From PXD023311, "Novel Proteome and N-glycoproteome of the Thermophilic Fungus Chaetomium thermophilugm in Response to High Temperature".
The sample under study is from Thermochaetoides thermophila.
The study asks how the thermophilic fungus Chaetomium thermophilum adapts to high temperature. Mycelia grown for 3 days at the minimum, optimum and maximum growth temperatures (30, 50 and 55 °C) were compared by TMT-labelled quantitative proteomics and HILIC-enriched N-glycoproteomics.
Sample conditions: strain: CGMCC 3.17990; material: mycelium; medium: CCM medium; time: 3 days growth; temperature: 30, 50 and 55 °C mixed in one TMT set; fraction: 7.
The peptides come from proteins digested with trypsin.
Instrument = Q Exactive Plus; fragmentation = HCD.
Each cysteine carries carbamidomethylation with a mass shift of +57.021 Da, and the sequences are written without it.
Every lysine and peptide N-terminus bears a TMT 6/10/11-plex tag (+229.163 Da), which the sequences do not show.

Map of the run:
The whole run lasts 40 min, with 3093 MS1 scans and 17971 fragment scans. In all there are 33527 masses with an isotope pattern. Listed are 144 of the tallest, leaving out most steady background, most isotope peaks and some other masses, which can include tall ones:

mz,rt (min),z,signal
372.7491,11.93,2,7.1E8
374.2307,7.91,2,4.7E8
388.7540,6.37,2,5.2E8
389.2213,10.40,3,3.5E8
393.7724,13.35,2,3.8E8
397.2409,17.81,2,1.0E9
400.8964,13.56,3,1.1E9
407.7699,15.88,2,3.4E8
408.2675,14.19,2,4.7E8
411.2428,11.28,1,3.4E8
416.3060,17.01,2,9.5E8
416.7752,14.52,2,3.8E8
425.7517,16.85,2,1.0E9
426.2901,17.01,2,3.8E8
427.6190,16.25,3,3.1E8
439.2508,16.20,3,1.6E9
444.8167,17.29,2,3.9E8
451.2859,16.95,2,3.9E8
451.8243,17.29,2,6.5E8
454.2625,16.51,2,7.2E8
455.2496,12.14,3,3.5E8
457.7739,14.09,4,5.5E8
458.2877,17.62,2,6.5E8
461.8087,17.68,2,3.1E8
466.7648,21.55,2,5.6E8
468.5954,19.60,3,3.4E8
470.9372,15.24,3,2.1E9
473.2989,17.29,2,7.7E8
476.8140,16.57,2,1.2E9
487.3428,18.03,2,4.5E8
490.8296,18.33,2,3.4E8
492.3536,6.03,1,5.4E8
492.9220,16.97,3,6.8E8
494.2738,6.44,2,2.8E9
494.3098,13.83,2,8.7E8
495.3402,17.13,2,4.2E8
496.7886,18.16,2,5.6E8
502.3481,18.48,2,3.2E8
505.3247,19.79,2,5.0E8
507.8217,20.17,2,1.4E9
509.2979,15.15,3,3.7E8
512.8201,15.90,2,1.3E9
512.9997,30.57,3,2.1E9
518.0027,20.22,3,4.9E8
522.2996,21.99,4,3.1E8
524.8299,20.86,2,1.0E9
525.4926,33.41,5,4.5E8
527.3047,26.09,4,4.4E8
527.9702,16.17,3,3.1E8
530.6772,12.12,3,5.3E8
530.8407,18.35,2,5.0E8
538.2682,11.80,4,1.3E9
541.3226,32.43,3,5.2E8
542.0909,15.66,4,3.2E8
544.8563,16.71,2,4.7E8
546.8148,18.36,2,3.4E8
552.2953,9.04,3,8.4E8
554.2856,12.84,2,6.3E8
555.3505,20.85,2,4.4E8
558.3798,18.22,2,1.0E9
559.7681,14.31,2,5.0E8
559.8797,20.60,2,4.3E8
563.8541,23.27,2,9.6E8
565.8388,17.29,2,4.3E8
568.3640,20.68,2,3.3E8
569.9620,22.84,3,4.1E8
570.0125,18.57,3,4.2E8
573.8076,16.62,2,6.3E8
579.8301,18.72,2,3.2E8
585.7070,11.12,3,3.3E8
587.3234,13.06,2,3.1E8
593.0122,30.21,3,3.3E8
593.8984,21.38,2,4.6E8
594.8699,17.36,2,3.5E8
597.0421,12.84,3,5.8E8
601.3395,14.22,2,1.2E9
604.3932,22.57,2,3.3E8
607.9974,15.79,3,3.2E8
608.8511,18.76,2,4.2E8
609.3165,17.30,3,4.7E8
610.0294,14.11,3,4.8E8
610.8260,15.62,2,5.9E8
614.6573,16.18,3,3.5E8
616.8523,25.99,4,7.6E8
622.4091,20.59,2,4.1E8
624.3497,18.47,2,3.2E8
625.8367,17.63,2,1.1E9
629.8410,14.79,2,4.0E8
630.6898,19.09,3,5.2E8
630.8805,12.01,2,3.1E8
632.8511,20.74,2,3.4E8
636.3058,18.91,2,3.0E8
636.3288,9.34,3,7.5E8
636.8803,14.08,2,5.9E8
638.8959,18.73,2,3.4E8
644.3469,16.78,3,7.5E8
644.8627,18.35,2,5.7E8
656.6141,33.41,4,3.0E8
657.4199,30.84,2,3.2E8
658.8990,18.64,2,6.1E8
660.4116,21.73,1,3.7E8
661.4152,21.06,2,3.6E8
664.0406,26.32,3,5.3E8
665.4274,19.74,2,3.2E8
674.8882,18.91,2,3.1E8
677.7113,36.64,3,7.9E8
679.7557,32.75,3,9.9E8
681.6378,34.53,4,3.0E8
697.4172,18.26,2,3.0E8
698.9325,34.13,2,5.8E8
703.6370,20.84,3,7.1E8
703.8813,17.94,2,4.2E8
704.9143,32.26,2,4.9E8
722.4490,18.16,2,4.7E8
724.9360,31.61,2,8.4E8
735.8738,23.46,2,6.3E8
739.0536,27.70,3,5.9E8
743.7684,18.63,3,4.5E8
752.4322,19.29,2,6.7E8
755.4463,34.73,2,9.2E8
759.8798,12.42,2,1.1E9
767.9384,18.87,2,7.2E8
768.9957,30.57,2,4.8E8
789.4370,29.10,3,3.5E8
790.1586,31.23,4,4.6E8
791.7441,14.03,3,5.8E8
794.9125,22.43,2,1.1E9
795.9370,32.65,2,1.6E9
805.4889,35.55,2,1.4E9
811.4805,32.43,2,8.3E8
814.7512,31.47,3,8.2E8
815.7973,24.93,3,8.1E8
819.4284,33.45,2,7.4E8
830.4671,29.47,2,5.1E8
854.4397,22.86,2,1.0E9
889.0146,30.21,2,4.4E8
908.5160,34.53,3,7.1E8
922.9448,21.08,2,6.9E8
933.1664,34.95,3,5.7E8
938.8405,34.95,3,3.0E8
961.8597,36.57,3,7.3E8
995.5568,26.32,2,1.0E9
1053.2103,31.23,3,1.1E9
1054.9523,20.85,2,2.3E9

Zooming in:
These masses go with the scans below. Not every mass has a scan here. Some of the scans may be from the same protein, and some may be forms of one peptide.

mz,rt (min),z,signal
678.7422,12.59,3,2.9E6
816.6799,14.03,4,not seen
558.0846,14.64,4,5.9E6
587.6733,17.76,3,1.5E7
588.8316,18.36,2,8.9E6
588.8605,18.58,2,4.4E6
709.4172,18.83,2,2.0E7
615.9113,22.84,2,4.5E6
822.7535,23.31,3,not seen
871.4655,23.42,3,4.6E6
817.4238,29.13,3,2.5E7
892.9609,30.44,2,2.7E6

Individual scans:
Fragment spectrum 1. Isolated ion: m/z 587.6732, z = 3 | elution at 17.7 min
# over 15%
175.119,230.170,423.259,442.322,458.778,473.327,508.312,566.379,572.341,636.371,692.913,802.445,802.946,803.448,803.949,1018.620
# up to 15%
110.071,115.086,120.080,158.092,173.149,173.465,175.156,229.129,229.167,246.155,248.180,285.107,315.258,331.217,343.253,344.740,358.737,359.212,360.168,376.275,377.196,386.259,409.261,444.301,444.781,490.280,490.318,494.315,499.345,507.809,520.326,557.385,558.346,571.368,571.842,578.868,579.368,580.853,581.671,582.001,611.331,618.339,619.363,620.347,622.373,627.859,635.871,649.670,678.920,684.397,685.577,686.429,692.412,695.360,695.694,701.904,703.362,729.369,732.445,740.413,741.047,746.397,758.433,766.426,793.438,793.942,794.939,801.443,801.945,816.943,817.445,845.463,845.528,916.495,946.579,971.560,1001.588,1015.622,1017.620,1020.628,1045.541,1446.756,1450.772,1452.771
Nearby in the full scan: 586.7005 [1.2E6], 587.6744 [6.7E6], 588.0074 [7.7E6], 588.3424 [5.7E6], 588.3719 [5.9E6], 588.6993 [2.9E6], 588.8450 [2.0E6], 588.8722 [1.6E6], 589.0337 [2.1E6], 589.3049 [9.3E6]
Peak annotations: [(158.092, "y1-NH3"), (175.119, "y1"), (229.129, "y2-NH3"), (230.170, "cleaved tag"), (246.155, "y2"), (331.217, "a1"), (358.737, "b2^2"), (359.212, "b1"), (360.168, "y3-NH3"), (377.196, "y3"), (423.259, "b3^2"), (458.778, "b4^2"), (490.280, "y4"), (508.312, "b5^2"), (558.346, "internal KEA"), (572.341, "b6^2"), (581.671, "precursor-H2O^3"), (582.001, "precursor-NH3^3"), (618.339, "y5"), (627.859, "b7-NH3^2"), (636.371, "b7^2"), (684.397, "b8-NH3^2"), (692.913, "b8^2"), (701.904, "y10^2"), (729.369, "y6-NH3"), (746.397, "y6"), (758.433, "b9^2"), (845.463, "y7"), (916.495, "y8"), (1015.622, "b5"), (1045.541, "y9")]
ID: EKEAVQQIMAR
Est. probability: 99%
Lower-ranked matches: n/a
Protein: Ribosome recycling factor domain-containing protein (CTHT_0057350, G0SCI5, Chaetomium thermophilum)

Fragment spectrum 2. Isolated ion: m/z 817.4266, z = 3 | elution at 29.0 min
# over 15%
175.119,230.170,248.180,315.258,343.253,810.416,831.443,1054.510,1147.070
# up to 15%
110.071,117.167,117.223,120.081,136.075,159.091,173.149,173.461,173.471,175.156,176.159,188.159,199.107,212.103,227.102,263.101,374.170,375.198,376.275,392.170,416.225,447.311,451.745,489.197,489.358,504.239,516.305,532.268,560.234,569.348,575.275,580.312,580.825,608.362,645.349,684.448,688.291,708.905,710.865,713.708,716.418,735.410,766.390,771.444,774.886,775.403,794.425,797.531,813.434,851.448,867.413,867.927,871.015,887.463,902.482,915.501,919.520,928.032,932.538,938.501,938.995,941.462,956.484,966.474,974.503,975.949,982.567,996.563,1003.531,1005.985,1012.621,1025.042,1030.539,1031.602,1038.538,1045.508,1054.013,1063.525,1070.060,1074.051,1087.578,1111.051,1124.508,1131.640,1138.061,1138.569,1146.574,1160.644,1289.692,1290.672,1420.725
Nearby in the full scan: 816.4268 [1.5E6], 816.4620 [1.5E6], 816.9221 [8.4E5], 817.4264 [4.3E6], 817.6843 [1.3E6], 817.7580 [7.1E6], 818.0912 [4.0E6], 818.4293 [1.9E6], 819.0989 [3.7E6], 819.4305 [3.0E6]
Peak annotations: [(120.081, "imm. F"), (175.119, "y1"), (199.107, "internal PE-CO"), (227.102, "internal PE"), (230.170, "cleaved tag"), (263.101, "internal FD"), (315.258, "a1"), (343.253, "b1"), (374.170, "internal PEF"), (375.198, "y3"), (489.197, "internal PEFD"), (504.239, "y4"), (516.305, "y7^2"), (560.234, "internal PEFDA"), (569.348, "b3"), (575.275, "y5"), (580.825, "y8^2"), (645.349, "y9^2"), (688.291, "internal PEFDAQ"), (710.865, "y10^2"), (716.418, "b4"), (766.390, "y11-NH3^2"), (810.416, "y12^2"), (813.434, "b5-H2O"), (831.443, "b5"), (867.927, "y13^2"), (902.482, "b6"), (915.501, "y6-NH3"), (932.538, "y6"), (938.501, "b12^2"), (938.995, "b12^2 isotope"), (941.462, "y14^2"), (1005.985, "y15^2"), (1030.539, "b7"), (1031.602, "y7"), (1038.538, "b14^2"), (1045.508, "y16-H2O^2"), (1054.510, "y16^2"), (1074.051, "b15^2"), (1138.569, "b16^2"), (1160.644, "y8"), (1289.692, "y9"), (1420.725, "y10")]
ID: LPEFDAQMEEVKAEAER
Est. probability: 99%
Lower-ranked matches: n/a
Protein: Homoserine dehydrogenase (CTHT_0043810, G0S8X8, Chaetomium thermophilum)

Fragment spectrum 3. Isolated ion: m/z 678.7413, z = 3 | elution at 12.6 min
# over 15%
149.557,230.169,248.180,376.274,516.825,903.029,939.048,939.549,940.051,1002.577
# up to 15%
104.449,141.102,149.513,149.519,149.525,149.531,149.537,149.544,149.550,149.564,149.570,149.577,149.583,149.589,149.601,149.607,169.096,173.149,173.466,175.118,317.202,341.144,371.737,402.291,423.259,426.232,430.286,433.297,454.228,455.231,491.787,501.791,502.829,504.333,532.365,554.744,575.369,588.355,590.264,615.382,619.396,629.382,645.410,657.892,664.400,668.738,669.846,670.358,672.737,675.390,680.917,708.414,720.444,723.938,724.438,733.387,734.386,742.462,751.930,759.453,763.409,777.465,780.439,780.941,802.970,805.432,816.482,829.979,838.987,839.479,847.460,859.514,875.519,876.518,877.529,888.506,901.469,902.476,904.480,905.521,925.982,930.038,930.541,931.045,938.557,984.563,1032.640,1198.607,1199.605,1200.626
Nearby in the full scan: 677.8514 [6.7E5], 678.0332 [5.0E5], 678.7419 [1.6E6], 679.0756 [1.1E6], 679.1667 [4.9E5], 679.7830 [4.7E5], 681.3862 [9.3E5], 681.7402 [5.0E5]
Peak annotations: [(230.169, "cleaved tag"), (317.202, "b1"), (376.274, "y1"), (402.291, "a2"), (430.286, "b2"), (501.791, "y8^2"), (516.825, "b6^2"), (532.365, "y3"), (588.355, "b4"), (619.396, "y4"), (629.382, "b8^2"), (657.892, "b9^2"), (672.737, "precursor-H2O^3"), (675.390, "b5"), (708.414, "b10^2"), (720.444, "y5"), (723.938, "y10^2"), (724.438, "y10^2 isotope"), (751.930, "b11^2"), (759.453, "y11^2"), (777.465, "y6"), (780.439, "b12^2"), (780.941, "b12^2 isotope"), (802.970, "y12^2"), (829.979, "b13^2"), (859.514, "y13^2"), (905.521, "y7"), (984.563, "y8-H2O"), (1002.577, "y8"), (1032.640, "b6")]
ID: SISASKPQGTSGVK
Est. probability: 99%
Lower-ranked matches: n/a
Protein: Histone demethylase (H3-trimethyl-K4 specific)-like protein (CTHT_0027590, G0S765, Chaetomium thermophilum)

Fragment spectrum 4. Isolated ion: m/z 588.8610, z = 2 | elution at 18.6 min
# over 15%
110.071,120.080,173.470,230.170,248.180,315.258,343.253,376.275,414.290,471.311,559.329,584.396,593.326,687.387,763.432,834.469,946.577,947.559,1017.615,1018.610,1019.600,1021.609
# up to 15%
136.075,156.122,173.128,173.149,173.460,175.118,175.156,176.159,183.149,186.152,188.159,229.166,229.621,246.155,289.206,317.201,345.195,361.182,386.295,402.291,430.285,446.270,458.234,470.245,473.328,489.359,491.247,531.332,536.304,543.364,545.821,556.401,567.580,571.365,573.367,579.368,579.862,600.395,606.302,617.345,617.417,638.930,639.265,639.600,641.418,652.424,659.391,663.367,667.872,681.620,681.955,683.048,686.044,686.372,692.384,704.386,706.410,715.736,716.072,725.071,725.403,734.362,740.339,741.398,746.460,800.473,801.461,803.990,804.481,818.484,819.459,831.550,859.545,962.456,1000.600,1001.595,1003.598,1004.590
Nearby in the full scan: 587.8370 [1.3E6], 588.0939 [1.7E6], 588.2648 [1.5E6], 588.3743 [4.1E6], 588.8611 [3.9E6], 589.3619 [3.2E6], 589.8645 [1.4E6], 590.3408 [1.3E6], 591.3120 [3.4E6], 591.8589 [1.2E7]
Peak annotations: [(230.170, "cleaved tag"), (315.258, "a1"), (343.253, "b1"), (345.195, "y4-NH3^2"), (376.275, "y1"), (386.295, "a2"), (414.290, "b2"), (471.311, "b3"), (536.304, "y2"), (556.401, "a4"), (584.396, "b4"), (593.326, "y3"), (641.418, "b5"), (706.410, "y4"), (763.432, "y5"), (834.469, "y6")]
ID: LAGIGCK
Est. probability: 99%
Lower-ranked matches: n/a
Protein: THO complex subunit 2 (CTHT_0037990, G0S891, Chaetomium thermophilum)

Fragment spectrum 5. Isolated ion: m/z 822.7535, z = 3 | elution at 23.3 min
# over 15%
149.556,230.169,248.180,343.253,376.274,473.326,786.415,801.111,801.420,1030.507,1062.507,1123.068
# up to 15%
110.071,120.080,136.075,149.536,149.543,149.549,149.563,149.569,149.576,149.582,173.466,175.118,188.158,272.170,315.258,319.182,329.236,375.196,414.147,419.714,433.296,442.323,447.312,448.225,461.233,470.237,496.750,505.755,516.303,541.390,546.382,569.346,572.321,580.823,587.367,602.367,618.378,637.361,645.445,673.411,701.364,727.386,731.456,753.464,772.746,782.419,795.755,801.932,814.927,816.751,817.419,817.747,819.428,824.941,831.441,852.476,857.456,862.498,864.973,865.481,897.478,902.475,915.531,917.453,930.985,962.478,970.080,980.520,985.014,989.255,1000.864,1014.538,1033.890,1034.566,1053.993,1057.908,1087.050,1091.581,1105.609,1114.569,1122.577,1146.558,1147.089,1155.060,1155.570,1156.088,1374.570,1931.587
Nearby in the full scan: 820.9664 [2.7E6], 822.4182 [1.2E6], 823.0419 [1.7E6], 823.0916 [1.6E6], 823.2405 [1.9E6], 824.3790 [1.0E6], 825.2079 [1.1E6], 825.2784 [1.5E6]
Relative to scan 2, this peptide measures about 15.98 Da heavier. The peaks in common include that scan's b1, b3, b5, b6, y1, y3, y7^2 and y8^2. Shifted by that mass, divided by the ion's charge: scan 2's b16^2 to 1146.558, y16^2 to 1062.507.
Peak annotations: [(120.080, "imm. F"), (175.118, "y1"), (230.169, "cleaved tag"), (315.258, "a1"), (343.253, "b1"), (375.196, "y3"), (516.303, "y7^2"), (569.346, "b3"), (580.823, "y8^2"), (801.420, "precursor-CH4SO^3"), (816.751, "precursor-H2O^3"), (831.441, "b5"), (902.475, "b6"), (1030.507, "y16-CH4SO^2"), (1053.993, "y16-NH3^2"), (1062.507, "y16^2"), (1146.558, "b16^2")]
ID: LPEFDAQM[Oxidation]EEVKAEAER
Est. probability: 90%
Lower-ranked matches: n/a
Protein: Homoserine dehydrogenase (CTHT_0043810, G0S8X8, Chaetomium thermophilum)

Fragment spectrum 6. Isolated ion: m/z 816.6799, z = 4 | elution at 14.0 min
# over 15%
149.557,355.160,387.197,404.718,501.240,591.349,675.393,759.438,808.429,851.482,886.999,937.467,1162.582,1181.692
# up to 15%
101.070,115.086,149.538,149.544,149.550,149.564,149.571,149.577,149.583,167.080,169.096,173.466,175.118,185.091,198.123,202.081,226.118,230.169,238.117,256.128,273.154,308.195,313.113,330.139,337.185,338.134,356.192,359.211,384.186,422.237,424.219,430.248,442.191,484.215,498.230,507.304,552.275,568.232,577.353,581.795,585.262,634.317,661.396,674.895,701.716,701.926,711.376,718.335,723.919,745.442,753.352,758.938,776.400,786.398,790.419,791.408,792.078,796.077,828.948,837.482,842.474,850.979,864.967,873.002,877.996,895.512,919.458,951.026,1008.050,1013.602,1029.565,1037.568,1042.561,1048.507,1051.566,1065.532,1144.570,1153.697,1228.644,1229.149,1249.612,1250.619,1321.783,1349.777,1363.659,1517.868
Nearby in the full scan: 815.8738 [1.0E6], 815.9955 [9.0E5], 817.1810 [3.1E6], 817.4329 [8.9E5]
Peak annotations: [(101.070, "imm. Q"), (167.080, "internal PS-H2O"), (169.096, "internal AP"), (175.118, "y1"), (185.091, "internal PS"), (198.123, "internal PQ-CO"), (202.081, "internal NS"), (226.118, "internal PQ"), (230.169, "cleaved tag"), (238.117, "internal APS-H2O"), (256.128, "internal APS"), (308.195, "internal PPI"), (330.139, "internal QNS"), (337.185, "internal PAPA"), (355.160, "internal PQE"), (356.192, "y6^2"), (359.211, "b1"), (384.186, "internal PSAQ"), (387.197, "y3"), (404.718, "y7^2"), (422.237, "internal PPIN"), (424.219, "internal PAPSA"), (430.248, "b2"), (442.191, "internal SPQE"), (484.215, "y4-NH3"), (498.230, "internal PSAQN"), (501.240, "y4"), (507.304, "b5^2"), (552.275, "internal PAPSAQ"), (581.795, "y10^2"), (585.262, "internal PSAQNS"), (591.349, "b7^2"), (634.317, "internal PPINPD"), (675.393, "b9^2"), (711.376, "y6"), (723.919, "b10^2"), (759.438, "b11^2"), (790.419, "y7-H2O"), (791.408, "y7-NH3"), (808.429, "y7"), (842.474, "b13-H2O^2"), (851.482, "b13^2"), (877.996, "b14-H2O^2"), (886.999, "b14^2"), (919.458, "y8-H2O"), (937.467, "y8"), (951.026, "b15^2"), (1008.050, "b16^2"), (1013.602, "b5"), (1042.561, "b17-H2O^2"), (1048.507, "y9-NH3"), (1051.566, "b17^2"), (1065.532, "y9"), (1144.570, "y10-H2O"), (1153.697, "a7"), (1162.582, "y10"), (1181.692, "b7"), (1228.644, "b20^2"), (1229.149, "b20^2 isotope"), (1249.612, "y11"), (1250.619, "y11 isotope"), (1321.783, "a9"), (1349.777, "b9"), (1363.659, "y12"), (1517.868, "b11")]
ID: EAPKEPAPAPAPSAQNSPQEPPINPDR
Est. probability: 99%
Lower-ranked matches: n/a
Protein: THO complex subunit 2 (CTHT_0037990, G0S891, Chaetomium thermophilum)

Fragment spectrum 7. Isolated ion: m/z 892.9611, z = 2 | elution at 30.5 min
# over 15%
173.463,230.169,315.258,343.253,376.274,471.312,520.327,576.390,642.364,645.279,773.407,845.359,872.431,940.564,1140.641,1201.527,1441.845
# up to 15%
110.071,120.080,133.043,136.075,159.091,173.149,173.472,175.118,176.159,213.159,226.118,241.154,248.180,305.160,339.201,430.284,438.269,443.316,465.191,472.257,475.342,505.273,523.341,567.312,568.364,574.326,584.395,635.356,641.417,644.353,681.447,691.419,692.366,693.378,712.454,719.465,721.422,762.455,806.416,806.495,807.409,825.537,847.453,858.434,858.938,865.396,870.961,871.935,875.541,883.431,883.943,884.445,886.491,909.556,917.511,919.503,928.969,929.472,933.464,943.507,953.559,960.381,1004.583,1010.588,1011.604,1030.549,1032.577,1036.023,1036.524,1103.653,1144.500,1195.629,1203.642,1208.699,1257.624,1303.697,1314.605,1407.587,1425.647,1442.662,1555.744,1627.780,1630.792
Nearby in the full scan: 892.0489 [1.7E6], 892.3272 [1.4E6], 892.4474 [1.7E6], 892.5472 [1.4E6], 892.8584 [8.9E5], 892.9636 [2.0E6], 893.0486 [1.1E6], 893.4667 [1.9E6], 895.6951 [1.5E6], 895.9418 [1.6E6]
Peak annotations: [(120.080, "imm. F"), (133.043, "imm. C(cam)"), (136.075, "imm. Y"), (175.118, "y1"), (230.169, "cleaved tag"), (305.160, "y2-NH3"), (315.258, "a1"), (343.253, "b1"), (443.316, "a2"), (465.191, "y3-NH3"), (471.312, "b2"), (584.395, "b3"), (641.417, "b4"), (645.279, "y4"), (712.454, "b5"), (825.537, "b6"), (845.359, "y6"), (884.445, "precursor-NH3^2"), (940.564, "b7"), (960.381, "y7"), (1011.604, "b8"), (1140.641, "b9"), (1144.500, "y9"), (1201.527, "y10"), (1303.697, "b10"), (1314.605, "y11"), (1425.647, "y12-NH3"), (1442.662, "y12")]
ID: LQLGALDAEYCFR
Est. probability: 99%
Lower-ranked matches: n/a
Protein: THO complex subunit 2 (CTHT_0037990, G0S891, Chaetomium thermophilum)

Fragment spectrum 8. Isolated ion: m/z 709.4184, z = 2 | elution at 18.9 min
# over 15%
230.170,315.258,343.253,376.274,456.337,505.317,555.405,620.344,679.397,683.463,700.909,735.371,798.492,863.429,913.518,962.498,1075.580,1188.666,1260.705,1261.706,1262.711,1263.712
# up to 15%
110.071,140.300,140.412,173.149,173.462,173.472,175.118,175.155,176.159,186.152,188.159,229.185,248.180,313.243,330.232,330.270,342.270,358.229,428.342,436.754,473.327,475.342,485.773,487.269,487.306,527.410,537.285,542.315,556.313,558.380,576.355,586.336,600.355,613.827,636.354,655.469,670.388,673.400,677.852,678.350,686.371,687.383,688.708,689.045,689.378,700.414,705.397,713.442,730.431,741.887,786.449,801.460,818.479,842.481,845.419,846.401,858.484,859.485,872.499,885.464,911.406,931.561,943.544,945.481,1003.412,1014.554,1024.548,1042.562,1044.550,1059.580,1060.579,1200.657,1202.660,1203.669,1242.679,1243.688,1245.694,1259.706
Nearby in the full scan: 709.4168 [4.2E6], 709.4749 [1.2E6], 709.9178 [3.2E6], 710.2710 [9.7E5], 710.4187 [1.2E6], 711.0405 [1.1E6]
Peak annotations: [(230.170, "cleaved tag"), (315.258, "a1"), (343.253, "b1"), (376.274, "y1"), (428.342, "a2"), (456.337, "b2"), (487.306, "y2-H2O"), (505.317, "y2"), (527.410, "a3"), (555.405, "b3"), (620.344, "y3"), (655.469, "a4"), (683.463, "b4"), (700.414, "precursor-H2O^2"), (700.909, "precursor-NH3^2"), (735.371, "y4"), (798.492, "b5"), (845.419, "y5-H2O"), (846.401, "y5-NH3"), (863.429, "y5"), (913.518, "b6"), (962.498, "y6"), (1024.548, "b7-H2O"), (1042.562, "b7"), (1075.580, "y7")]
ID: LIVQDDEK
Est. probability: 99%
Lower-ranked matches: n/a
Protein: Ribosome recycling factor domain-containing protein (CTHT_0057350, G0SCI5, Chaetomium thermophilum)

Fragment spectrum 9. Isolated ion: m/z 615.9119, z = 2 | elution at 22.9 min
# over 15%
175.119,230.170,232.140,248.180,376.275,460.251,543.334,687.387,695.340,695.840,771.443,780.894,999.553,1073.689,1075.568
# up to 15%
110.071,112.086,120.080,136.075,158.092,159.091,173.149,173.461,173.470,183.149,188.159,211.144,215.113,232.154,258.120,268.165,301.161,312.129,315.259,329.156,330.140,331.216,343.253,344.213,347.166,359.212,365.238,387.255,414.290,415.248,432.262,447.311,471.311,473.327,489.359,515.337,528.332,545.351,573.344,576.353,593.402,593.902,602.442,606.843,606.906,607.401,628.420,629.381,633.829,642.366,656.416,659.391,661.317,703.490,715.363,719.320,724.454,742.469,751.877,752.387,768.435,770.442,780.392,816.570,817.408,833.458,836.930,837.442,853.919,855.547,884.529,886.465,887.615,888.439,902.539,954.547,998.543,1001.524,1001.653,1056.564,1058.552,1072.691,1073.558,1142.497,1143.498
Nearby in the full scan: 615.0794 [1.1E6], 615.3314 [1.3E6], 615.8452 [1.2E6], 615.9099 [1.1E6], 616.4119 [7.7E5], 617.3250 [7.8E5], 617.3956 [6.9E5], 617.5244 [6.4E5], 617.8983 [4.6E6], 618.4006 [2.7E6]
Peak annotations: [(230.170, "cleaved tag"), (344.213, "b1"), (376.275, "y1"), (387.255, "a2"), (415.248, "b2"), (489.359, "y2"), (528.332, "b3"), (602.442, "y3"), (606.906, "precursor-H2O^2"), (607.401, "precursor-NH3^2"), (629.381, "b4"), (703.490, "y4"), (724.454, "b5-H2O"), (742.469, "b5"), (816.570, "y5"), (855.547, "b6"), (887.615, "y6")]
ID: NAITILK
Est. probability: 90%
Lower-ranked matches: n/a
Protein: THO complex subunit 2 (CTHT_0037990, G0S891, Chaetomium thermophilum)

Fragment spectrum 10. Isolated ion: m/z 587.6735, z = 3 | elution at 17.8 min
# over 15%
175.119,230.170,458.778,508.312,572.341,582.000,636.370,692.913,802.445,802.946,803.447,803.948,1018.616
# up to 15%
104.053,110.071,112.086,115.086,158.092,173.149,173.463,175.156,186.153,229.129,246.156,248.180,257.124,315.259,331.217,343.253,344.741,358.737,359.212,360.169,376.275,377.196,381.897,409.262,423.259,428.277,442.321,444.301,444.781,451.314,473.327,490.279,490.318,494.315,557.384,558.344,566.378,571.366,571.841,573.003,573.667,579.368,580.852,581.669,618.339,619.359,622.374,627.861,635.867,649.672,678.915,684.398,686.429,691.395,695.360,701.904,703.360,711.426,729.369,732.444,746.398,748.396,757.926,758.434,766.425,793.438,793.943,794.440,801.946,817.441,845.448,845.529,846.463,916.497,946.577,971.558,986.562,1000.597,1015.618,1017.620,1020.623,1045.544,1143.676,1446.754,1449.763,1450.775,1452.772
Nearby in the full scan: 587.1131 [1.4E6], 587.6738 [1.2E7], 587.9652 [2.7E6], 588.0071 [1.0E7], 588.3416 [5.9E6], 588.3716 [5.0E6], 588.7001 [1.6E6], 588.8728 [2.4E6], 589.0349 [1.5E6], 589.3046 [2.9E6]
Same precursor as scan 1 and at about the same time. Recurring here: scan 1's y2, y3, y4, y5, y6, y8, y9 and y10^2.
Peak annotations: [(104.053, "imm. M"), (112.086, "imm. R-NH3"), (158.092, "y1-NH3"), (175.119, "y1"), (229.129, "y2-NH3"), (230.170, "cleaved tag"), (246.156, "y2"), (331.217, "a1"), (358.737, "b2^2"), (359.212, "b1"), (360.169, "y3-NH3"), (377.196, "y3"), (423.259, "b3^2"), (458.778, "b4^2"), (490.279, "y4"), (508.312, "b5^2"), (558.344, "internal KEA"), (572.341, "b6^2"), (581.669, "precursor-H2O^3"), (582.000, "precursor-NH3^3"), (618.339, "y5"), (627.861, "b7-NH3^2"), (636.370, "b7^2"), (684.398, "b8-NH3^2"), (692.913, "b8^2"), (701.904, "y10^2"), (729.369, "y6-NH3"), (746.398, "y6"), (758.434, "b9^2"), (793.943, "b10^2"), (794.440, "b10^2 isotope"), (916.497, "y8"), (1015.618, "b5"), (1045.544, "y9"), (1143.676, "b6")]
ID: EKEAVQQIMAR
Est. probability: 99%
Lower-ranked matches: n/a
Protein: Ribosome recycling factor domain-containing protein (CTHT_0057350, G0SCI5, Chaetomium thermophilum)

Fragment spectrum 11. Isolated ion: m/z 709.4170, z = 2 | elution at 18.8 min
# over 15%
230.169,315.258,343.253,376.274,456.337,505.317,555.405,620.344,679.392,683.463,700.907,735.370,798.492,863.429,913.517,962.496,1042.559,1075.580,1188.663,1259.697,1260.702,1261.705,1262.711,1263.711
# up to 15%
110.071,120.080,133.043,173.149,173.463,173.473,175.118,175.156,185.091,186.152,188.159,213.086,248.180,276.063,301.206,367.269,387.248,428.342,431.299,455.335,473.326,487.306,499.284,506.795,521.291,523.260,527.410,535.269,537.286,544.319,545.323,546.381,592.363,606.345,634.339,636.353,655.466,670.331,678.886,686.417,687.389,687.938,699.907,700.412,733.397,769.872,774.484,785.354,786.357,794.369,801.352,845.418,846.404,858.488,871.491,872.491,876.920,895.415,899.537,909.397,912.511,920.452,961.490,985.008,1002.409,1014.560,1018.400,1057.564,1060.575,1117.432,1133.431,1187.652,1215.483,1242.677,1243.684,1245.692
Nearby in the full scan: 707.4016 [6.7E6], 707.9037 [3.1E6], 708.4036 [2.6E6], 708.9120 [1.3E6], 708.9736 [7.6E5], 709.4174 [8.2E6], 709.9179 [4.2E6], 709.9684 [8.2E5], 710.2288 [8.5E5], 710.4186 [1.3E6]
The same precursor as scan 8 and at about the same time. The peaks in common include scan 8's b7, y1, y2, y3, y4, y5, y6 and y7.
Peak annotations: [(230.169, "cleaved tag"), (315.258, "a1"), (343.253, "b1"), (376.274, "y1"), (428.342, "a2"), (456.337, "b2"), (487.306, "y2-H2O"), (505.317, "y2"), (527.410, "a3"), (555.405, "b3"), (620.344, "y3"), (655.466, "a4"), (683.463, "b4"), (700.412, "precursor-H2O^2"), (700.907, "precursor-NH3^2"), (735.370, "y4"), (798.492, "b5"), (845.418, "y5-H2O"), (846.404, "y5-NH3"), (863.429, "y5"), (913.517, "b6"), (962.496, "y6"), (1014.560, "a7"), (1042.559, "b7"), (1057.564, "y7-H2O"), (1075.580, "y7")]
ID: LIVQDDEK
Est. probability: 99%
Lower-ranked matches: n/a
Protein: Ribosome recycling factor domain-containing protein (CTHT_0057350, G0SCI5, Chaetomium thermophilum)

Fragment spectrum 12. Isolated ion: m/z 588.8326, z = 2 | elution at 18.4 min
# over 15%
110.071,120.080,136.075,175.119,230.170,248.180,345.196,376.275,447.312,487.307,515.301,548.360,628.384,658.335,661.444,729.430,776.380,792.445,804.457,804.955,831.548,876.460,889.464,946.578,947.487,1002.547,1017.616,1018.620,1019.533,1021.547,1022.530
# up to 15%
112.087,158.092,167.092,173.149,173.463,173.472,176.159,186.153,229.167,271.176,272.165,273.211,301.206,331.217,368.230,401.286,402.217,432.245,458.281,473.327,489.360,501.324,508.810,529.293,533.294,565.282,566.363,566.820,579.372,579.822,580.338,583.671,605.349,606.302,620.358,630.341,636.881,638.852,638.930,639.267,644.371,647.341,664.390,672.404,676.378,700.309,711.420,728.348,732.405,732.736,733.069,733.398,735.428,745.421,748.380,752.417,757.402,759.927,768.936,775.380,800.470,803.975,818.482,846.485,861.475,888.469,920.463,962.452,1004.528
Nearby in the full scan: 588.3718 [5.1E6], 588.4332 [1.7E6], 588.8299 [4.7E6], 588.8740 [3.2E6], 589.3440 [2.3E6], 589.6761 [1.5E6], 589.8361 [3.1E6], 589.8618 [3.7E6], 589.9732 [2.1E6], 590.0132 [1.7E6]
Peak annotations: [(112.087, "imm. R-NH3"), (158.092, "y1-NH3"), (175.119, "y1"), (230.170, "cleaved tag"), (271.176, "y2-NH3"), (273.211, "a1"), (301.206, "b1"), (401.286, "y3"), (432.245, "b2"), (533.294, "b3"), (579.822, "precursor-H2O^2"), (644.371, "y6"), (647.341, "b5"), (745.421, "y7"), (748.380, "a6"), (776.380, "b6"), (876.460, "y8"), (889.464, "b7"), (1002.547, "b8")]
ID: AMTGGELLR
Est. probability: 99%
Lower-ranked matches: n/a
Protein: THO complex subunit 2 (CTHT_0037990, G0S891, Chaetomium thermophilum)

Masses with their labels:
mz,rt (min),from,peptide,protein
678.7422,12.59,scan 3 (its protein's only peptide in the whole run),SISASKPQGTSGVK,Histone demethylase (H3-trimethyl-K4 specific)-like protein (G0S765) (rests on one peptide)
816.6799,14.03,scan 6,EAPKEPAPAPAPSAQNSPQEPPINPDR,THO complex subunit 2 (G0S891)
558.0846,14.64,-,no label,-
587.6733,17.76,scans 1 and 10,EKEAVQQIMAR,Ribosome recycling factor domain-containing protein (G0SCI5)
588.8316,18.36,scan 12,AMTGGELLR,THO complex subunit 2 (G0S891)
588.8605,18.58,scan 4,LAGIGCK,THO complex subunit 2 (G0S891)
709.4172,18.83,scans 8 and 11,LIVQDDEK,Ribosome recycling factor domain-containing protein (G0SCI5)
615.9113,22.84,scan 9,NAITILK,THO complex subunit 2 (G0S891)
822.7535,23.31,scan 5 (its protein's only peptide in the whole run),LPEFDAQM[Oxidation]EEVKAEAER,Homoserine dehydrogenase (G0S8X8) (rests on one peptide)
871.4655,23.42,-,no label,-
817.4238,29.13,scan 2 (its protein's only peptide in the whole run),LPEFDAQMEEVKAEAER,Homoserine dehydrogenase (G0S8X8) (rests on one peptide)
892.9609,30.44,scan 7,LQLGALDAEYCFR,THO complex subunit 2 (G0S891)

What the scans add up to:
- Scans 1, 8, 10 and 11: 2 peptides of Ribosome recycling factor domain-containing protein (CTHT_0057350, G0SCI5, Chaetomium thermophilum). These scans cover residues 251-258 and 279-289 of its 292 residues.
- Scans 4, 6, 7, 9 and 12: 5 peptides of THO complex subunit 2 (CTHT_0037990, G0S891, Chaetomium thermophilum). These scans cover residues 765-771, 1006-1014, 1328-1340, 1473-1479 and 1838-1864 of its 2651 residues.